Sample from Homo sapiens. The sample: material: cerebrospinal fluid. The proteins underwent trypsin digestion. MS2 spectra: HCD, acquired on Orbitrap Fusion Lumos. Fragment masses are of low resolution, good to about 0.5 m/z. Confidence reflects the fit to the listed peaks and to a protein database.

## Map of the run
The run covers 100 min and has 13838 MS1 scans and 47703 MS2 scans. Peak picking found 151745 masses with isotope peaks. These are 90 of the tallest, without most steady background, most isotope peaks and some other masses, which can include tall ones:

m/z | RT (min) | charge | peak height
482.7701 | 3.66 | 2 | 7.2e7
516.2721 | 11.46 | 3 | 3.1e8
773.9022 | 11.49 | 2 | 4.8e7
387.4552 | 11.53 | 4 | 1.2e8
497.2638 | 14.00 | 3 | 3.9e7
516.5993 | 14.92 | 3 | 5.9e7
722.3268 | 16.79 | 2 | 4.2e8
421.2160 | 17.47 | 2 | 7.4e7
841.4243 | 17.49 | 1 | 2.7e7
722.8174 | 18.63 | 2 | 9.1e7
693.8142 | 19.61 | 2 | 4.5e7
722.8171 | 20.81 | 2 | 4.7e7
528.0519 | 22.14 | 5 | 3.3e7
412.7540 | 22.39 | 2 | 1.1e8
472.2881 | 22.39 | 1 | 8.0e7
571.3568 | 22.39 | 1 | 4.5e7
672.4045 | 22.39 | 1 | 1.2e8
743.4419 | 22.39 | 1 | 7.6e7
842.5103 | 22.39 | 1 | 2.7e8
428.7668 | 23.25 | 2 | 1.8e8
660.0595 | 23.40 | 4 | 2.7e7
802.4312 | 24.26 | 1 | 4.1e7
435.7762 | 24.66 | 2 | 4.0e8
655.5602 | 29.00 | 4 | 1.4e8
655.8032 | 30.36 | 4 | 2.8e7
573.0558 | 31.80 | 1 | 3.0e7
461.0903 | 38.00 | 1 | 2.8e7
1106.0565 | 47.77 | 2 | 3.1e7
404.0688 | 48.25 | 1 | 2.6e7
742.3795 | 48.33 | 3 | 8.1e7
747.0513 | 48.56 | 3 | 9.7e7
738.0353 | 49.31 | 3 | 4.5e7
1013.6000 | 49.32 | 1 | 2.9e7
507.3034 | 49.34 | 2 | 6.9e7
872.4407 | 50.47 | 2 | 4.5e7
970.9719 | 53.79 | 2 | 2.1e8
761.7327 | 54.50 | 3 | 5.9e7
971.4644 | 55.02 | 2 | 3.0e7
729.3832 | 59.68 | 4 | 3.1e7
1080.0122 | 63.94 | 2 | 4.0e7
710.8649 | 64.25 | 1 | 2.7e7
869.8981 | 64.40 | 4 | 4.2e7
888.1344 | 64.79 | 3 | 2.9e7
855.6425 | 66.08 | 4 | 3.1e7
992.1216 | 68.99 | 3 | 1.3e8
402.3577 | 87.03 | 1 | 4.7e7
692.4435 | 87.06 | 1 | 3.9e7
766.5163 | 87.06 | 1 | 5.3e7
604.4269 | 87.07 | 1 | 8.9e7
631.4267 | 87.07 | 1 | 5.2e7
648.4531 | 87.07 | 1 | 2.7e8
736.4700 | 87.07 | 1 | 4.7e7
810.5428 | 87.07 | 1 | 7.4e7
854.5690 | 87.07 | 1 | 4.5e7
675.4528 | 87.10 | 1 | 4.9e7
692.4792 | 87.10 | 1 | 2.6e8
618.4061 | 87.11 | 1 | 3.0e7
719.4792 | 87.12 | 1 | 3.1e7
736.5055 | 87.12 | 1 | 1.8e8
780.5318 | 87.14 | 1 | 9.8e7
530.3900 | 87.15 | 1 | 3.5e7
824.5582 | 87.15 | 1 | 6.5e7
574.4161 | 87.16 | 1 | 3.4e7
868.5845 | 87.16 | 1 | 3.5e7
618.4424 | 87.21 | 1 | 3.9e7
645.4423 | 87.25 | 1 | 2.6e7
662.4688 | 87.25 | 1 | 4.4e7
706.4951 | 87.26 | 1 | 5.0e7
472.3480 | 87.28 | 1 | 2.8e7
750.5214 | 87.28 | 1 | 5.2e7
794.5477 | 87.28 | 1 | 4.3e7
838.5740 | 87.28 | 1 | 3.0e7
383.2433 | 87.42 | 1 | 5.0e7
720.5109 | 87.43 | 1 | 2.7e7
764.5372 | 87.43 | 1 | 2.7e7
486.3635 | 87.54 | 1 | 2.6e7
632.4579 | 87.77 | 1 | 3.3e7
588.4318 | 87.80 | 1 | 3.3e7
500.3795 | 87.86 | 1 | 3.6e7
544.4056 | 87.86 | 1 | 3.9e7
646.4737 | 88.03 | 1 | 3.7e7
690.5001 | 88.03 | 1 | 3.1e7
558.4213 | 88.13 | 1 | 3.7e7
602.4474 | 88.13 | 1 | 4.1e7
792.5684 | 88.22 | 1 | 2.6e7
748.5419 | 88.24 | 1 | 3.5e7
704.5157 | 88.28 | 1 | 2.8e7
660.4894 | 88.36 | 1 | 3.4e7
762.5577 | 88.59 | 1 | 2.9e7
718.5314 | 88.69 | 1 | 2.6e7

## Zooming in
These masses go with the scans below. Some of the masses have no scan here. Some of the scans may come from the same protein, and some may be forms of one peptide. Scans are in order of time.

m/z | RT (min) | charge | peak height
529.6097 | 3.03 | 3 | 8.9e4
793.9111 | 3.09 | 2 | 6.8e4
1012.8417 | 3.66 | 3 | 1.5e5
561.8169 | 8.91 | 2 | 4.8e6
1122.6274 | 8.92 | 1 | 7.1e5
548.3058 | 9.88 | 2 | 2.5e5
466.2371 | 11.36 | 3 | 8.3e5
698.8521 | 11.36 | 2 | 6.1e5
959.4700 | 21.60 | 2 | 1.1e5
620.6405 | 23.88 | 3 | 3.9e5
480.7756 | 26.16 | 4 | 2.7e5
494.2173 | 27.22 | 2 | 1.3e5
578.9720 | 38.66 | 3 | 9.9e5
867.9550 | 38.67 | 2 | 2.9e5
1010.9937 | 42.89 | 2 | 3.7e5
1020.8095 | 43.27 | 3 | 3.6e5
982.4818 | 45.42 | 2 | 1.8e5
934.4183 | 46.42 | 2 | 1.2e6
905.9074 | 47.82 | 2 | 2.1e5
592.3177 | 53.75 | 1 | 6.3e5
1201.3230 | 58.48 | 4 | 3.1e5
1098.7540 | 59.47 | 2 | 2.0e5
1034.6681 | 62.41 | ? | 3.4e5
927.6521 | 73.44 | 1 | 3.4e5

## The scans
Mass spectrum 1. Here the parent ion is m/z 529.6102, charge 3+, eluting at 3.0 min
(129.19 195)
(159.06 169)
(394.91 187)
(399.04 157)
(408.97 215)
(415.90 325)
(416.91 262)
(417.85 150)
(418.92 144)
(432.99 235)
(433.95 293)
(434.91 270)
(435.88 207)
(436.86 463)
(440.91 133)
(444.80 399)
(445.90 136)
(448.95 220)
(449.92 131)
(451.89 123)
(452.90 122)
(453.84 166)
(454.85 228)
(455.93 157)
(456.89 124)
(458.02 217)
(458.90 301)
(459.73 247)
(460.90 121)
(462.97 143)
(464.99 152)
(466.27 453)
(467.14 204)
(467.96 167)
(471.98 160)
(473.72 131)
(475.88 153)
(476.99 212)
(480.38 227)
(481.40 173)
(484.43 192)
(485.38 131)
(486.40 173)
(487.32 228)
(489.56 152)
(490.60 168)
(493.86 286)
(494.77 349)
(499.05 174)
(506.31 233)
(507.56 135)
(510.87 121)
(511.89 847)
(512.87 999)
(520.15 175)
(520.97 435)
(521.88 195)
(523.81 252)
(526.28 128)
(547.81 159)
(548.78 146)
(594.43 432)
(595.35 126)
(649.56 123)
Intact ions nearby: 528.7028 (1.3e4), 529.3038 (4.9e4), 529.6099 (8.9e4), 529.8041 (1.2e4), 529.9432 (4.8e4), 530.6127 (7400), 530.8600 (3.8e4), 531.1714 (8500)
Explained peaks:
mz,ion
159.06,b2
432.99,b9++
466.27,y4
What it could be:
* ASLQHGQAAEKGPHR (90%)
From: Golgi-associated kinase 1B (GASK1B, Q6UWH4)

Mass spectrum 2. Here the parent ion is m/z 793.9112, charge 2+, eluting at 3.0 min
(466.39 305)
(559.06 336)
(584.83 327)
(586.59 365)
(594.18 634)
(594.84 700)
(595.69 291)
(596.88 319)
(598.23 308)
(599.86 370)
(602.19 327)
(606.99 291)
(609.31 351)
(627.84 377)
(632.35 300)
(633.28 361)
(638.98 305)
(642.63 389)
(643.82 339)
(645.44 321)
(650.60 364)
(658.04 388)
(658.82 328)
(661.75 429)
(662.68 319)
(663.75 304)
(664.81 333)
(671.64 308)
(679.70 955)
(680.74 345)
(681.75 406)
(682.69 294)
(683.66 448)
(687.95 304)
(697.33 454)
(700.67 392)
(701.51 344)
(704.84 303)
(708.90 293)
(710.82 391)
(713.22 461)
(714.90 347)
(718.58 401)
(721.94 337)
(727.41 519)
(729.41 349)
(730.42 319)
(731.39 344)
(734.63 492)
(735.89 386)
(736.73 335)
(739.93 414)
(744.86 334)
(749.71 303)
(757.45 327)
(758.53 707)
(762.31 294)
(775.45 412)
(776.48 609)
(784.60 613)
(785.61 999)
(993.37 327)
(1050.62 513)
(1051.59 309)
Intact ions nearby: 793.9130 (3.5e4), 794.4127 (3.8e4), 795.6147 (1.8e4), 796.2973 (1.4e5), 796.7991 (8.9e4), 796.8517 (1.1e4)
Explained peaks:
mz,ion
466.39,y4
993.37,y9 or b10
1050.62,y10
1051.59,y10 iso1
What it could be:
* ASLQHGQAAEKGPHR (99%)
From: Golgi-associated kinase 1B (GASK1B, Q6UWH4)

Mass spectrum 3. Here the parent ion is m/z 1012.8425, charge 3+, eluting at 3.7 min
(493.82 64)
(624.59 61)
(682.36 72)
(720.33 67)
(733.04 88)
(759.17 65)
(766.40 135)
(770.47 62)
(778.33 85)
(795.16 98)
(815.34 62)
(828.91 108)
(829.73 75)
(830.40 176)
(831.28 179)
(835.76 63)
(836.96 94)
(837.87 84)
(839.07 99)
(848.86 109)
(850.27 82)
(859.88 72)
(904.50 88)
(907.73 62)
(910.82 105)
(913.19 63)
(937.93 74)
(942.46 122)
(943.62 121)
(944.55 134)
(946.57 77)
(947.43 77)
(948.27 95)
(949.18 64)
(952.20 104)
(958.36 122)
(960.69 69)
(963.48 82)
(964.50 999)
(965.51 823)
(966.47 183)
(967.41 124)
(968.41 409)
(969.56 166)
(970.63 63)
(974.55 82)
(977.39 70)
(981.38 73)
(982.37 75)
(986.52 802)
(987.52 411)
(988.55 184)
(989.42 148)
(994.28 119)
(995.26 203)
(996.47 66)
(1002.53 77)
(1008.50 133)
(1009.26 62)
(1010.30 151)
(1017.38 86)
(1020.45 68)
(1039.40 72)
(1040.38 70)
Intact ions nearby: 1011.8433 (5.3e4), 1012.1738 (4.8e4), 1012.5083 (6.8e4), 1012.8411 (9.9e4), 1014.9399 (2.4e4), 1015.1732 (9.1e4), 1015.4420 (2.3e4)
Explained peaks:
mz,ion
904.50,y8-NH3
974.55,y9-H2O
What it could be:
* KEDACVQNGLRPKCDDQGSAALAHIIQR (35%)
* none of these (65%)
From: Golgi-associated kinase 1B (GASK1B, Q6UWH4), if the peptide is right

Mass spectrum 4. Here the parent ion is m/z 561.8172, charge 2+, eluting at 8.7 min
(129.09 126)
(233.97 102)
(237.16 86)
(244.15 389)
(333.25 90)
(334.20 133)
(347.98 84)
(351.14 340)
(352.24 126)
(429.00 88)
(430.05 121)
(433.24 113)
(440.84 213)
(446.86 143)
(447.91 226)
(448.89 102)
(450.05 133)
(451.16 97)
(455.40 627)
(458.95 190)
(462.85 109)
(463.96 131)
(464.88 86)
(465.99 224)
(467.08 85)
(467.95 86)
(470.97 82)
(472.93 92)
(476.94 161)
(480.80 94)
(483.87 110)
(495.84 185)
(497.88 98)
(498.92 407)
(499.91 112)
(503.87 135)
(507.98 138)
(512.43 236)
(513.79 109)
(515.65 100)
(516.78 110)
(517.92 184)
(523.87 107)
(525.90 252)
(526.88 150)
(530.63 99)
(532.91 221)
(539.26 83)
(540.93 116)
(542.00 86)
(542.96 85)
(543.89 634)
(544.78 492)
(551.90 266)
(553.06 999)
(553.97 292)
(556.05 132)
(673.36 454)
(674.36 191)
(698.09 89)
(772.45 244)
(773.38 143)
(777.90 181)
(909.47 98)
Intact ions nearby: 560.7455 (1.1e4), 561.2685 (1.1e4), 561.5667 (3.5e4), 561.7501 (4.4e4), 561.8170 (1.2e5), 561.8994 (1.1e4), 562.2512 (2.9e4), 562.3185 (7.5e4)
Explained peaks:
mz,ion
129.09,y1-H2O
244.15,y2
334.20,b3-NH3
351.14,b3
433.24,b4-NH3
455.40,y8++
512.43,y9++
553.06,precursor-H2O++
673.36,y6
674.36,y6 iso1
772.45,y7
773.38,y7 iso1
909.47,y8
What it could be:
* VNHVTLSQPK (99%)
From: Beta-2-microglobulin (B2M, P61769)

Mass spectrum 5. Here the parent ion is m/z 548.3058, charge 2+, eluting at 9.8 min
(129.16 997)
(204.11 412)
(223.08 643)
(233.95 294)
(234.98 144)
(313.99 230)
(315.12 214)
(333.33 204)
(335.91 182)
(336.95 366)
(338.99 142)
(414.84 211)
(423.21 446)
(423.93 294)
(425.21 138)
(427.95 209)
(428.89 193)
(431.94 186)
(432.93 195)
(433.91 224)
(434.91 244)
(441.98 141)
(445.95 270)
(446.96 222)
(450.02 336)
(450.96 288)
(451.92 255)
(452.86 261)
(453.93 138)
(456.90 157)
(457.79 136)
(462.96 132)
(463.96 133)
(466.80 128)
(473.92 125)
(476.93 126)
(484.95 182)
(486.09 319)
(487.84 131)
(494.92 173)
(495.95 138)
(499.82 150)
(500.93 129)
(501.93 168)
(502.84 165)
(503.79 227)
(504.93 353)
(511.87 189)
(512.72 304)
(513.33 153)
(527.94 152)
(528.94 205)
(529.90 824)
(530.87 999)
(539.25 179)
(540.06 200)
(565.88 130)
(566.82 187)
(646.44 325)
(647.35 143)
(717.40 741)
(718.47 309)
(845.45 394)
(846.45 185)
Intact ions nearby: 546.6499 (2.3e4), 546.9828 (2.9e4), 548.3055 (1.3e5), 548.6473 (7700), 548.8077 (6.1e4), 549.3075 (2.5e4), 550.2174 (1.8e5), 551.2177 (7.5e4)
Explained peaks:
mz,ion
129.16,y1-H2O
204.11,y2
223.08,a2
333.33,y3
423.21,y8++
450.02,b4
504.93,y9++
539.25,precursor-H2O++
646.44,y6
647.35,y6 iso1
717.40,y7
718.47,y7 iso1
845.45,y8
846.45,y8 iso1
What it could be:
* SYKATVIEGK (99%)
From: Calsyntenin-1 (CLSTN1, O94985)

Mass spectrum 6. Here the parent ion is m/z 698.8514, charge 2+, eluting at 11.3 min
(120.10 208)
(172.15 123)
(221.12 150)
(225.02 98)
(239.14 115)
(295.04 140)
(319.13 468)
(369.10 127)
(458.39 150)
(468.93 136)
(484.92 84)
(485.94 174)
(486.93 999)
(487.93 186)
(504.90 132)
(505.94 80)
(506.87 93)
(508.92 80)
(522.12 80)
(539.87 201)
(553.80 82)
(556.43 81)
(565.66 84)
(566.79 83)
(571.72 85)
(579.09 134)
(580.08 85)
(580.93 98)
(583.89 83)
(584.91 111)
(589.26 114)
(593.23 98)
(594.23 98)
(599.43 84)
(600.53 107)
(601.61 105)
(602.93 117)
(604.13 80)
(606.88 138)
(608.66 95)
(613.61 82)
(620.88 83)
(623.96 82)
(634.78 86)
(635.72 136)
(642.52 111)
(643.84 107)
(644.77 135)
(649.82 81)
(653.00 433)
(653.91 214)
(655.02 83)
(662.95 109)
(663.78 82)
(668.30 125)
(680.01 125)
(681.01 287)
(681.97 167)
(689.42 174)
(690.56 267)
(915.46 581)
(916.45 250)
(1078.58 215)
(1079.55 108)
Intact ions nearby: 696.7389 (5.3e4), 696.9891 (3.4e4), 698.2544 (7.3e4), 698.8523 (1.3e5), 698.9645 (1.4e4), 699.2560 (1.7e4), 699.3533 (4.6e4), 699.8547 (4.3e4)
Explained peaks:
mz,ion
120.10,imm. F
172.15,b2
319.13,y3 or b3
458.39,y9++
539.87,y10++ or b10++
579.09,b5
915.46,y9
916.45,y9 iso1
1078.58,y10
1079.55,y10 iso1
What it could be:
* NGFYPATRGNTAK (90%)
From: Complement factor H (CFH, P08603)

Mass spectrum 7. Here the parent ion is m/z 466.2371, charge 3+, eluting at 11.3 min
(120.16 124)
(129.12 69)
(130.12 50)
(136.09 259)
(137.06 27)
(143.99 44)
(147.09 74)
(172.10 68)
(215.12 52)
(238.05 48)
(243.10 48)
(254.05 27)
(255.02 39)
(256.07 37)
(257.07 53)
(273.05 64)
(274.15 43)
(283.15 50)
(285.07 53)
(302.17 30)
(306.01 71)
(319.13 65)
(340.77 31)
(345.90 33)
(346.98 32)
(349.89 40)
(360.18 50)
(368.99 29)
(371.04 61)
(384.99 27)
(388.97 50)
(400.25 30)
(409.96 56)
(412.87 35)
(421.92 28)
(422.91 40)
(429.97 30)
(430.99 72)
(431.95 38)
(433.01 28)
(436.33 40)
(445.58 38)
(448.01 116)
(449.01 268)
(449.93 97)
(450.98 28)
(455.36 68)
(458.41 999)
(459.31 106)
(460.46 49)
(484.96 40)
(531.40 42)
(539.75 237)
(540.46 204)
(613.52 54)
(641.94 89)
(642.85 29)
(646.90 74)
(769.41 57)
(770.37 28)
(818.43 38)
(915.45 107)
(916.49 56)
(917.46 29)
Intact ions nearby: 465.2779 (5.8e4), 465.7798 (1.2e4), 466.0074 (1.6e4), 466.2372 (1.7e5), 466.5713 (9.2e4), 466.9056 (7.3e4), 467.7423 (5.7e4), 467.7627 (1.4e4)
Same neutral mass as scan 6, at another charge and at about the same time. Recurring here: scan 6's b2, y9 and y9++.
Explained peaks:
mz,ion
120.16,imm. F
129.12,y1-H2O
136.09,imm. Y
147.09,y1
172.10,b2
458.41,y9++
539.75,b10++ or y10++
641.94,y12++
818.43,y8
915.45,y9
916.49,y9 iso1
What it could be:
* NGFYPATRGNTAK (99%)
From: Complement factor H (CFH, P08603)

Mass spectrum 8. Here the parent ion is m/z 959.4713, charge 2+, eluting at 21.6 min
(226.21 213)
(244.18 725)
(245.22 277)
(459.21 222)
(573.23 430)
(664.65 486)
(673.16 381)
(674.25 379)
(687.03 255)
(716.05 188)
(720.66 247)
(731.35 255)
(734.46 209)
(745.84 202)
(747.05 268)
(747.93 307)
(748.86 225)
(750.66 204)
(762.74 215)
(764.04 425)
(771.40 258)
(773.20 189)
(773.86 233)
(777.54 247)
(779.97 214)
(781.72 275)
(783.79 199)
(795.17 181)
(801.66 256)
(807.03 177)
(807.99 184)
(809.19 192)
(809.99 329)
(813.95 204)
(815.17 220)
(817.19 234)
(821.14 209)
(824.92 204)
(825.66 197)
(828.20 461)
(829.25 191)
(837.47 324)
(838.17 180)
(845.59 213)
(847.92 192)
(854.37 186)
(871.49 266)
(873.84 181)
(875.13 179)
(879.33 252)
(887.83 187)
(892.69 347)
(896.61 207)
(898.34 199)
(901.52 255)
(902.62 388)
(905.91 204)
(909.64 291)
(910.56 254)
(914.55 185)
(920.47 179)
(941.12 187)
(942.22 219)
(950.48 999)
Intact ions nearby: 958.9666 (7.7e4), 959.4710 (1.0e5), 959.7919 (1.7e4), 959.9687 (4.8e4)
Explained peaks:
mz,ion
226.21,y2-H2O
244.18,y2
459.21,y4
673.16,y6 or b11++
795.17,b6
901.52,y15++
909.64,y8
What it could be:
* DEYAC(cam)RVNHVTLSQPK with an M+1 precursor (98%)
From: Beta-2-microglobulin (B2M, P61769)

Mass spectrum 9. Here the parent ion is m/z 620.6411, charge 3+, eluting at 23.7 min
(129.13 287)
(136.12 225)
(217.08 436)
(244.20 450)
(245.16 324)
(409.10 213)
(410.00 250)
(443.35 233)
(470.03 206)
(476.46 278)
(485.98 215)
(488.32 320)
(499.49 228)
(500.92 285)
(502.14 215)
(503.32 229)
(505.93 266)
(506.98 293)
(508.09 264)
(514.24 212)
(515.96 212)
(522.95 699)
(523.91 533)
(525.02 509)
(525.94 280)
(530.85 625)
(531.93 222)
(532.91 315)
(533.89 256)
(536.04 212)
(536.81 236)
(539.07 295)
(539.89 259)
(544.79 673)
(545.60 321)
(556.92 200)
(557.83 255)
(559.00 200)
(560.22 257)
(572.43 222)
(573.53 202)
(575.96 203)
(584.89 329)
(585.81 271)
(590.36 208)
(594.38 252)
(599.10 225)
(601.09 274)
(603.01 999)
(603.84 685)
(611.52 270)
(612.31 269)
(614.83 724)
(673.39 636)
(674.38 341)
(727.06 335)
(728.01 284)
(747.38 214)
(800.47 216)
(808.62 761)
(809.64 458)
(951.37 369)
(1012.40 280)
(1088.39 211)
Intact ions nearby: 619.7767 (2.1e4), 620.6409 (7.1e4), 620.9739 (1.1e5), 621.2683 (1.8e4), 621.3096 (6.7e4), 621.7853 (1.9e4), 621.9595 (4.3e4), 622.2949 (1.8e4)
Compared with scan 4, the neutral mass is about 737.28 Da heavier. Recurring here: that scan's y2 and y6. Moved by the same mass: scan 4's b3 to 1088.39 (b9 here).
Explained peaks:
mz,ion
129.13,y1-H2O
136.12,imm. Y
217.08,a2
244.20,y2
476.46,b8++
544.79,b9++
572.43,y5
594.38,b10++
614.83,precursor-H2O+++
673.39,y6
674.38,y6 iso1
727.06,y13++
808.62,y14++
951.37,b8
1088.39,b9
What it could be:
* DEYACRVNHVTLSQPK (80%)
* none of these (20%)
From: Beta-2-microglobulin (B2M, P61769), if the peptide is right

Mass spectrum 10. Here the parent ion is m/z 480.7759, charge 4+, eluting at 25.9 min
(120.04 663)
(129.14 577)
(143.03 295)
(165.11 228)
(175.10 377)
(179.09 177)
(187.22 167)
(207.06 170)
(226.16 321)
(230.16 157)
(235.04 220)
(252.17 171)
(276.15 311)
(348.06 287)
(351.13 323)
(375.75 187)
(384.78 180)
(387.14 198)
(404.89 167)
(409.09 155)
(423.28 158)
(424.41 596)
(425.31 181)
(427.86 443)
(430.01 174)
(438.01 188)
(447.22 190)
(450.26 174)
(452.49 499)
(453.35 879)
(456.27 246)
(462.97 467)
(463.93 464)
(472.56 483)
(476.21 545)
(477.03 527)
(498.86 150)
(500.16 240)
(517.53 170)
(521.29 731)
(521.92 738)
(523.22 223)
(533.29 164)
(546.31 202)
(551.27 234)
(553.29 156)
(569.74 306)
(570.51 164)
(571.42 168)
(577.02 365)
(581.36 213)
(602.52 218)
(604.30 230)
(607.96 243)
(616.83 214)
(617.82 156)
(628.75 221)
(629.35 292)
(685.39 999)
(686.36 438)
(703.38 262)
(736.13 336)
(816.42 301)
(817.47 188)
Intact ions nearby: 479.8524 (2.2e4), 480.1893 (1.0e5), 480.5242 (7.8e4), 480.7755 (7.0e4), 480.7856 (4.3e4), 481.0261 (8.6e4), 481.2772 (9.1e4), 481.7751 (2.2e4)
Explained peaks:
mz,ion
175.10,y1
276.15,b5++
348.06,y8+++
351.13,b3
450.26,b4
476.21,y3
521.29,y8++
533.29,b5-H2O
551.27,b5
569.74,y14+++
604.30,y4
628.75,y10++
685.39,y11++
703.38,y5
736.13,y12++
816.42,y6
817.47,y6 iso1
What it could be:
* VNHVTLSQPKIVKWDR (99%)
From: Beta-2-microglobulin (B2M, P61769)

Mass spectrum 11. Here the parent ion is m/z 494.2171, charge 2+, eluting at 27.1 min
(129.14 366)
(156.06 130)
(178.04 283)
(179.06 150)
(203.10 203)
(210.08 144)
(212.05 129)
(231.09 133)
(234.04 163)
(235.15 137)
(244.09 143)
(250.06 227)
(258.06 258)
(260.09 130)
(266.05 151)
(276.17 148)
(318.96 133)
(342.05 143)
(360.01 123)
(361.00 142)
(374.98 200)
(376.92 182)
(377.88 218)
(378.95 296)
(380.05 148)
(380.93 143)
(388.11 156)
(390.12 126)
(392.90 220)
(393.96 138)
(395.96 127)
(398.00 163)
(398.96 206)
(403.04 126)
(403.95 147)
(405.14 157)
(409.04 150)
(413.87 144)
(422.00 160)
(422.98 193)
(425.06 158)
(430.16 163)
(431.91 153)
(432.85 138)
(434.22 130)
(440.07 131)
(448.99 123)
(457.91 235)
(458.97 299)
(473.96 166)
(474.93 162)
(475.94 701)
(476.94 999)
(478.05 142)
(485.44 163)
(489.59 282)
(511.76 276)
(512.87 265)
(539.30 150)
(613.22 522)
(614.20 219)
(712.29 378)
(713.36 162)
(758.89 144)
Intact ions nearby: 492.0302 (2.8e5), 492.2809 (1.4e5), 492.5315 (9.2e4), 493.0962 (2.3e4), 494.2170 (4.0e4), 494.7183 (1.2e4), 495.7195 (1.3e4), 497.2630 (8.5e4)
Explained peaks:
mz,ion
129.14,y1-H2O
250.06,y2
258.06,b3-H2O
276.17,b3
485.44,precursor-H2O++
613.22,y5
614.20,y5 iso1
712.29,y6
713.36,y6 iso1
What it could be:
* GSMVSFECK (98%)
From: Neuronal cell adhesion molecule (NRCAM, Q92823)

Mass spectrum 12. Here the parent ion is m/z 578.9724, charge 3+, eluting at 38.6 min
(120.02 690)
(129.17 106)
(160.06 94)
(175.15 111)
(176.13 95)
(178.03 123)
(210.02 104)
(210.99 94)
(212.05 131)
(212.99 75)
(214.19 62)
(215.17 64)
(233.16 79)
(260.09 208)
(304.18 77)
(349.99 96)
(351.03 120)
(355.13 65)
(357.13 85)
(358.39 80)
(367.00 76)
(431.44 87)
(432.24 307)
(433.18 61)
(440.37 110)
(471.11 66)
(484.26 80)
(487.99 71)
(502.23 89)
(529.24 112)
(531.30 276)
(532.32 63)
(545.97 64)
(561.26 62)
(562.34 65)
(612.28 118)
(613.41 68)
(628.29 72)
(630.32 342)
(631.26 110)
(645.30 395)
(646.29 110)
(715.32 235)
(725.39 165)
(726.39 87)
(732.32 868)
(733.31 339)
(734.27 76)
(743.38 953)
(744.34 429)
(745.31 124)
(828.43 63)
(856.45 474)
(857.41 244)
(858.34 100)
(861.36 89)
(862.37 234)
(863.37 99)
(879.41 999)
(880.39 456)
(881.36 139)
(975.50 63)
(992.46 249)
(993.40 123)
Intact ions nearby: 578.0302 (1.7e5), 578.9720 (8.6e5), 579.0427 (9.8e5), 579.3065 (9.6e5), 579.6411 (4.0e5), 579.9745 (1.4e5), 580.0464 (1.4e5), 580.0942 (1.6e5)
Explained peaks:
mz,ion
120.02,imm. F
175.15,y1
304.18,y2
357.13,b3
432.24,y3
433.18,y3 iso1
440.37,y7++
502.23,b9++
529.24,b5
531.30,y4
532.32,y4 iso1
545.97,b10++
612.28,b6-H2O
628.29,y5-NH3
630.32,b6
631.26,b6 iso1
645.30,y5
646.29,y5 iso1
715.32,y6-NH3
725.39,b7-H2O
726.39,b7-H2O iso1
732.32,y6
733.31,y6 iso1
743.38,b7
744.34,b7 iso1
856.45,b8
857.41,b8 iso1
861.36,y7-H2O
862.37,y7-NH3
863.37,y7-NH3 iso1
879.41,y7
880.39,y7 iso1
992.46,y8
993.40,y8 iso1
What it could be:
* KIDGDTIIFSNVQER (99%)
From: Neuronal cell adhesion molecule (NRCAM, Q92823)

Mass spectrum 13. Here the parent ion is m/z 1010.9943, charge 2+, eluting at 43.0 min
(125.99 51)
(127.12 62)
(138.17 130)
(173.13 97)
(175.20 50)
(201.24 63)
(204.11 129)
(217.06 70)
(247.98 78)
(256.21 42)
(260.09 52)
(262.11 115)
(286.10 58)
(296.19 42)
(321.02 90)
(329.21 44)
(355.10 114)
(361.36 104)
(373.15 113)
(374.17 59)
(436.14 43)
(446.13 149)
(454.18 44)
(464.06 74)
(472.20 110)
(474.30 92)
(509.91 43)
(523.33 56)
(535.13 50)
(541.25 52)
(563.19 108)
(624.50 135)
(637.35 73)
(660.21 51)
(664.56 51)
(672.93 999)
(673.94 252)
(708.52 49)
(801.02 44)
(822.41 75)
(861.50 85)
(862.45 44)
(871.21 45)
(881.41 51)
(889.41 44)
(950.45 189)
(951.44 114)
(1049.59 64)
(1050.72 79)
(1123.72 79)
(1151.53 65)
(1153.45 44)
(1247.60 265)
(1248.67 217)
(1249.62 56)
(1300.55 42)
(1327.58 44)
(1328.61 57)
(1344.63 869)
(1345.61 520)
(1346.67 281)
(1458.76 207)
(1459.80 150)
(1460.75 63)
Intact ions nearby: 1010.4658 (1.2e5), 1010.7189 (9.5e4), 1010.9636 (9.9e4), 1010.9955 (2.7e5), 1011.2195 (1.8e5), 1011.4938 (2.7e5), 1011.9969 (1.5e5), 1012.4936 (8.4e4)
Explained peaks:
mz,ion
175.20,y1
217.06,b2
262.11,y2
286.10,b3-H2O
361.36,y3
436.14,a4
446.13,b4-H2O
464.06,b4
474.30,y4
535.13,a5
563.19,b5
624.50,y11++
637.35,y5
660.21,b6-NH3
672.93,y12++
708.52,y6
822.41,y7
871.21,b8
950.45,y8
951.44,y8 iso1
1049.59,y9
1247.60,y11
1248.67,y11 iso1
1327.58,y12-NH3
1344.63,y12
1345.61,y12 iso1
1458.76,y13
1459.80,y13 iso1
What it could be:
* DTSC(cam)VNPPTVQNAYIVSR (99%)
From: Complement factor H (CFH, P08603)

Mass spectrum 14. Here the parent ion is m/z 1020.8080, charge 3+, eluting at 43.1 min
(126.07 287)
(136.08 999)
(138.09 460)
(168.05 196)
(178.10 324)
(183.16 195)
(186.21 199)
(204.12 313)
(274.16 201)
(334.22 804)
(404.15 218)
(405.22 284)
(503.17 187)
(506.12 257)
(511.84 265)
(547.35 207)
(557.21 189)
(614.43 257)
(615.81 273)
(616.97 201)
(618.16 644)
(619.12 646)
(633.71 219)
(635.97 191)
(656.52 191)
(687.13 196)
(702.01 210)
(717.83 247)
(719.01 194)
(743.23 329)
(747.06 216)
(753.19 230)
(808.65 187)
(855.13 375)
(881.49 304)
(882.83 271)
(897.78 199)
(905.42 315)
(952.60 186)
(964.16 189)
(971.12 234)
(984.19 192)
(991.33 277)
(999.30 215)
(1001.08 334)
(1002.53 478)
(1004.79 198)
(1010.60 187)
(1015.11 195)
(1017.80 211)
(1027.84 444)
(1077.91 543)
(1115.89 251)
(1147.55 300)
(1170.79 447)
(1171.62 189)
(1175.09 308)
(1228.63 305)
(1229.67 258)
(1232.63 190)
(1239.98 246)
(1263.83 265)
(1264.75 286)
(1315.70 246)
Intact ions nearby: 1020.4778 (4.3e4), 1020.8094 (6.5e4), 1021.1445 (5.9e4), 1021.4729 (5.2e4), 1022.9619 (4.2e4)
Explained peaks:
mz,ion
136.08,imm. Y
334.22,b3
405.22,a4
503.17,y4-H2O
618.16,y5
656.52,y18+++
717.83,b15-H2O++
855.13,y15++
905.42,y8
964.16,y27+++
984.19,y18++
1015.11,precursor-H2O+++
1027.84,y19++
1077.91,y20++
1170.79,y22++
1228.63,y23++
What it could be:
* LGYVTADGETSGSITC(cam)GKDGWSAQ(deam)PTC(cam)IK (70%)
* LGYVTADGETSGSITC(cam)GKDGWSAQPTC(cam)IK with an M+1 precursor (10%)
* none of these (20%)
From: Complement factor H (CFH, P08603), if the peptide is right

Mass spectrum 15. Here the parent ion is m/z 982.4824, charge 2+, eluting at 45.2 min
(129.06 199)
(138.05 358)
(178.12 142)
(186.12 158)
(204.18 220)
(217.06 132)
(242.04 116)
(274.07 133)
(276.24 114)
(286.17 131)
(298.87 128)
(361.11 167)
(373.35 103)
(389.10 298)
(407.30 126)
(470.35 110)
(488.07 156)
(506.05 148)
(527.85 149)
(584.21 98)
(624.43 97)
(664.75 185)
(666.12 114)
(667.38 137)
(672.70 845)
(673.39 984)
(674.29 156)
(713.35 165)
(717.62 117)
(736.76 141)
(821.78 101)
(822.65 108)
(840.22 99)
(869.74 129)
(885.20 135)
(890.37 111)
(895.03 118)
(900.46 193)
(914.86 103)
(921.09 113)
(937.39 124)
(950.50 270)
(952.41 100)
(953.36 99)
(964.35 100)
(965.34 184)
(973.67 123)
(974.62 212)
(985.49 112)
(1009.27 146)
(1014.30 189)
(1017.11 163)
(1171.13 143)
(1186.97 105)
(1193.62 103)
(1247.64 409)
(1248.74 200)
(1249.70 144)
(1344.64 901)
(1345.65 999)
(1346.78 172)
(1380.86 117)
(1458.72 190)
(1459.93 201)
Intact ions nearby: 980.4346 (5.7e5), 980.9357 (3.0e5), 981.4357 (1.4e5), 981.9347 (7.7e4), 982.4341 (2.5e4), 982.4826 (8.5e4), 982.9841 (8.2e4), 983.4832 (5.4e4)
Compared with scan 13, the neutral mass is about 57.02 Da lighter. Shared peaks include that scan's b2, y3, y8, y11, y11++, y12, y12++ and y13. Shifted by that mass: scan 13's b5 to 506.05.
Explained peaks:
mz,ion
217.06,b2
361.11,y3
389.10,b4-H2O
488.07,b5-H2O
506.05,b5
624.43,y11++
672.70,y12++
950.50,y8
973.67,precursor-H2O++
1014.30,b10
1247.64,y11
1248.74,y11 iso1
1344.64,y12
1458.72,y13
What it could be:
* DTSCVNPPTVQNAYIVSR (90%)
From: Complement factor H (CFH, P08603)

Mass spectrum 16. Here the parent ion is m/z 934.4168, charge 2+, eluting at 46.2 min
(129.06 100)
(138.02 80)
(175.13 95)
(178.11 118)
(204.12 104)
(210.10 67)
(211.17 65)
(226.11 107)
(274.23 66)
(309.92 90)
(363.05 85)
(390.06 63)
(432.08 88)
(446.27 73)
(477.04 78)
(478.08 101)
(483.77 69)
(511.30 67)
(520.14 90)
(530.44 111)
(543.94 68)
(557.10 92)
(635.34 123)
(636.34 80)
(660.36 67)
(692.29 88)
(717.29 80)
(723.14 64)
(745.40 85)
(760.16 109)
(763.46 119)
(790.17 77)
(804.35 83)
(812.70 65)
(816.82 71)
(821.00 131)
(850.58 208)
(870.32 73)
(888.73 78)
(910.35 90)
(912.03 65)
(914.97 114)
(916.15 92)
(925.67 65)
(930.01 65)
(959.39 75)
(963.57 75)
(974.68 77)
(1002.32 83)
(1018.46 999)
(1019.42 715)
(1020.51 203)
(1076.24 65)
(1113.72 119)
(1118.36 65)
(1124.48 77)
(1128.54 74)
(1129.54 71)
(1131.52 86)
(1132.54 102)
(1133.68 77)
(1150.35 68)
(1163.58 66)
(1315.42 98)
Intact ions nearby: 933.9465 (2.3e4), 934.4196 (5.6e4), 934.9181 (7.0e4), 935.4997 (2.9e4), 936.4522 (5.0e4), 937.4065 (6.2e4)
Explained peaks:
mz,ion
175.13,y1
363.05,b3
477.04,b4
557.10,b5-NH3
635.34,y5
850.58,b7
1018.46,y9
1019.42,y9 iso1
1118.36,b10
1131.52,y10
What it could be:
* SC(cam)DNPYIPNGDYSPLR (90%)
From: Complement factor H (CFH, P08603)

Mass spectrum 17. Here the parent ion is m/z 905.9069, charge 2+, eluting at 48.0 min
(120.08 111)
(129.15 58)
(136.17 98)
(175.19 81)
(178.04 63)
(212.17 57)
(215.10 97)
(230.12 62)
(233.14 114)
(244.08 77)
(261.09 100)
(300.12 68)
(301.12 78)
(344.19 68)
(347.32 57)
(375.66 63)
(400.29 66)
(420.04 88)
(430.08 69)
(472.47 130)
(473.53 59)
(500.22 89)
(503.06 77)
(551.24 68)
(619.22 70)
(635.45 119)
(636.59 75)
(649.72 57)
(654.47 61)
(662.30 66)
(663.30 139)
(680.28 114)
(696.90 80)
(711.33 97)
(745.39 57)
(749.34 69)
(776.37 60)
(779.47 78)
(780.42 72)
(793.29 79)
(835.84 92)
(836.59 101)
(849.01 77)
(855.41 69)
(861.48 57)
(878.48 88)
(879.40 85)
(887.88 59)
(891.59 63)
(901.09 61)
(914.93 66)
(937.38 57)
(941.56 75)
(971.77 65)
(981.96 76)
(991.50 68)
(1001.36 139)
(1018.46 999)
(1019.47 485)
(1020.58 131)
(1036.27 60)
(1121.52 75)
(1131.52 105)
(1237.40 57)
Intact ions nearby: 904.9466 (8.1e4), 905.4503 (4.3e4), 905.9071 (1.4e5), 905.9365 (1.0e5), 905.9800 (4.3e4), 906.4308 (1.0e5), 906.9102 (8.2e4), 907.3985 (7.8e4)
Compared with scan 16, this peptide measures about 57.02 Da lighter. The peaks in common include that scan's y1, y5, y9 and y10. Shifted by that mass: scan 16's b4 to 420.04, b7 to 793.29.
Explained peaks:
mz,ion
136.17,imm. Y
175.19,y1
420.04,b4
472.47,y4
500.22,b5-NH3
635.45,y5
662.30,b6-H2O
663.30,b6-NH3
680.28,b6
776.37,b7-NH3
793.29,b7
1001.36,y9-NH3
1018.46,y9
1019.47,y9 iso1
1131.52,y10
What it could be:
* SCDNPYIPNGDYSPLR (90%)
From: Complement factor H (CFH, P08603)

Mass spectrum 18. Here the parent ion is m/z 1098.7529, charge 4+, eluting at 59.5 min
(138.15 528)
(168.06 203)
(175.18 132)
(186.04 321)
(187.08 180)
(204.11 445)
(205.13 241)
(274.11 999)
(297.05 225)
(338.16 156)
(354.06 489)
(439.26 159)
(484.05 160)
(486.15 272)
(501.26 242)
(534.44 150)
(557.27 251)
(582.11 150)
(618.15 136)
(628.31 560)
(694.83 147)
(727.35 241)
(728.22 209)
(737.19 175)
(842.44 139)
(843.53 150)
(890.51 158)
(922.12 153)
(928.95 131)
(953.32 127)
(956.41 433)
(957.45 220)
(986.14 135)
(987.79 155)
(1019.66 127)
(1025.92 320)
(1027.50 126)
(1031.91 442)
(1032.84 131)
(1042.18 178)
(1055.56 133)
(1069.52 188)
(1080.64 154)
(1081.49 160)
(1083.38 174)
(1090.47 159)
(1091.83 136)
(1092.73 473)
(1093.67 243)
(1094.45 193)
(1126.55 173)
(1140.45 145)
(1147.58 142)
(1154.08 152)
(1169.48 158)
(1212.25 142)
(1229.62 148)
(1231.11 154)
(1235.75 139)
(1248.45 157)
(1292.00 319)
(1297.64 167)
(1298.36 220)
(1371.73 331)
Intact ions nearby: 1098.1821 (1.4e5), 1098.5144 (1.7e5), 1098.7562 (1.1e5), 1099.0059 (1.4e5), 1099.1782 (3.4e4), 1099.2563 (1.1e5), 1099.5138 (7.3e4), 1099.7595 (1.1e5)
Explained peaks:
mz,ion
175.18,y1
274.11,y2
297.05,b3-H2O
354.06,b4-H2O
486.15,y4
557.27,y5
618.15,b6
628.31,y6
727.35,y7
842.44,y8
956.41,y9
957.45,y9 iso1
1031.91,y19-H2O++
1055.56,b27+++
1069.52,y10
1229.62,y32+++
1292.00,b23++
What it could be:
* EGQGFVSEDEYLEISDIKRDQSGEYEC(cam)SALNDVAAPDVR with an M+1 precursor (85%)
* none of these (15%)
From: Opioid-binding protein/cell adhesion molecule (OPCML, Q14982)

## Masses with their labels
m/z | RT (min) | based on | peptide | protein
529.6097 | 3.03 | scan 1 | ASLQHGQAAEKGPHR | GASK1B
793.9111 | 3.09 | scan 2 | ASLQHGQAAEKGPHR | GASK1B
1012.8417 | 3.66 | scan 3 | KEDACVQNGLRPKCDDQGSAALAHIIQR (only a guess) | GASK1B, if the peptide is right
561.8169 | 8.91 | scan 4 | VNHVTLSQPK | B2M
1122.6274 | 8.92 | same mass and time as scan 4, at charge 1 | VNHVTLSQPK | B2M
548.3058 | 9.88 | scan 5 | SYKATVIEGK | CLSTN1
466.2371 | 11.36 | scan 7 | NGFYPATRGNTAK | CFH
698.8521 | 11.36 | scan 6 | NGFYPATRGNTAK | CFH
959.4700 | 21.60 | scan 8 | DEYAC(cam)RVNHVTLSQPK with an M+1 precursor | B2M
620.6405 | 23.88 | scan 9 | DEYACRVNHVTLSQPK (uncertain) | B2M, if the peptide is right
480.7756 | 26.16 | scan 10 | VNHVTLSQPKIVKWDR | B2M
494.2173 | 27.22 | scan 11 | GSMVSFECK | NRCAM
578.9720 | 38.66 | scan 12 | KIDGDTIIFSNVQER | NRCAM
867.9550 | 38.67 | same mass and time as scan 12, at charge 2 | KIDGDTIIFSNVQER | NRCAM
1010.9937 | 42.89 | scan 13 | DTSC(cam)VNPPTVQNAYIVSR | CFH
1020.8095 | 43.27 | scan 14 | LGYVTADGETSGSITC(cam)GKDGWSAQ(deam)PTC(cam)IK (uncertain) | CFH, if the peptide is right
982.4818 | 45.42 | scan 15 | DTSCVNPPTVQNAYIVSR | CFH
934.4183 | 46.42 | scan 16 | SC(cam)DNPYIPNGDYSPLR | CFH
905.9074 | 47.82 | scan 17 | SCDNPYIPNGDYSPLR | CFH
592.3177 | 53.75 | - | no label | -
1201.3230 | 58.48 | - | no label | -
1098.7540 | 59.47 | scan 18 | EGQGFVSEDEYLEISDIKRDQSGEYEC(cam)SALNDVAAPDVR with an M+1 precursor | OPCML
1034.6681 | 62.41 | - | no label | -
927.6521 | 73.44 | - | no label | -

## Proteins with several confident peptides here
- Scans 4, 8 and 10: 3 peptides of Beta-2-microglobulin (B2M, P61769). These scans cover residues 96-117 of its 119 residues. Scan 9 may belong here too.
- Scans 6, 7, 13, 15, 16 and 17: 3 peptides of Complement factor H (CFH, P08603). These scans cover residues 266-281, 296-308 and 1045-1062 of its 1231 residues. Scan 14 may belong here too.
- Scans 11 and 12: 2 peptides of Neuronal cell adhesion molecule (NRCAM, Q92823). These scans cover residues 411-425 and 560-568 of its 1304 residues.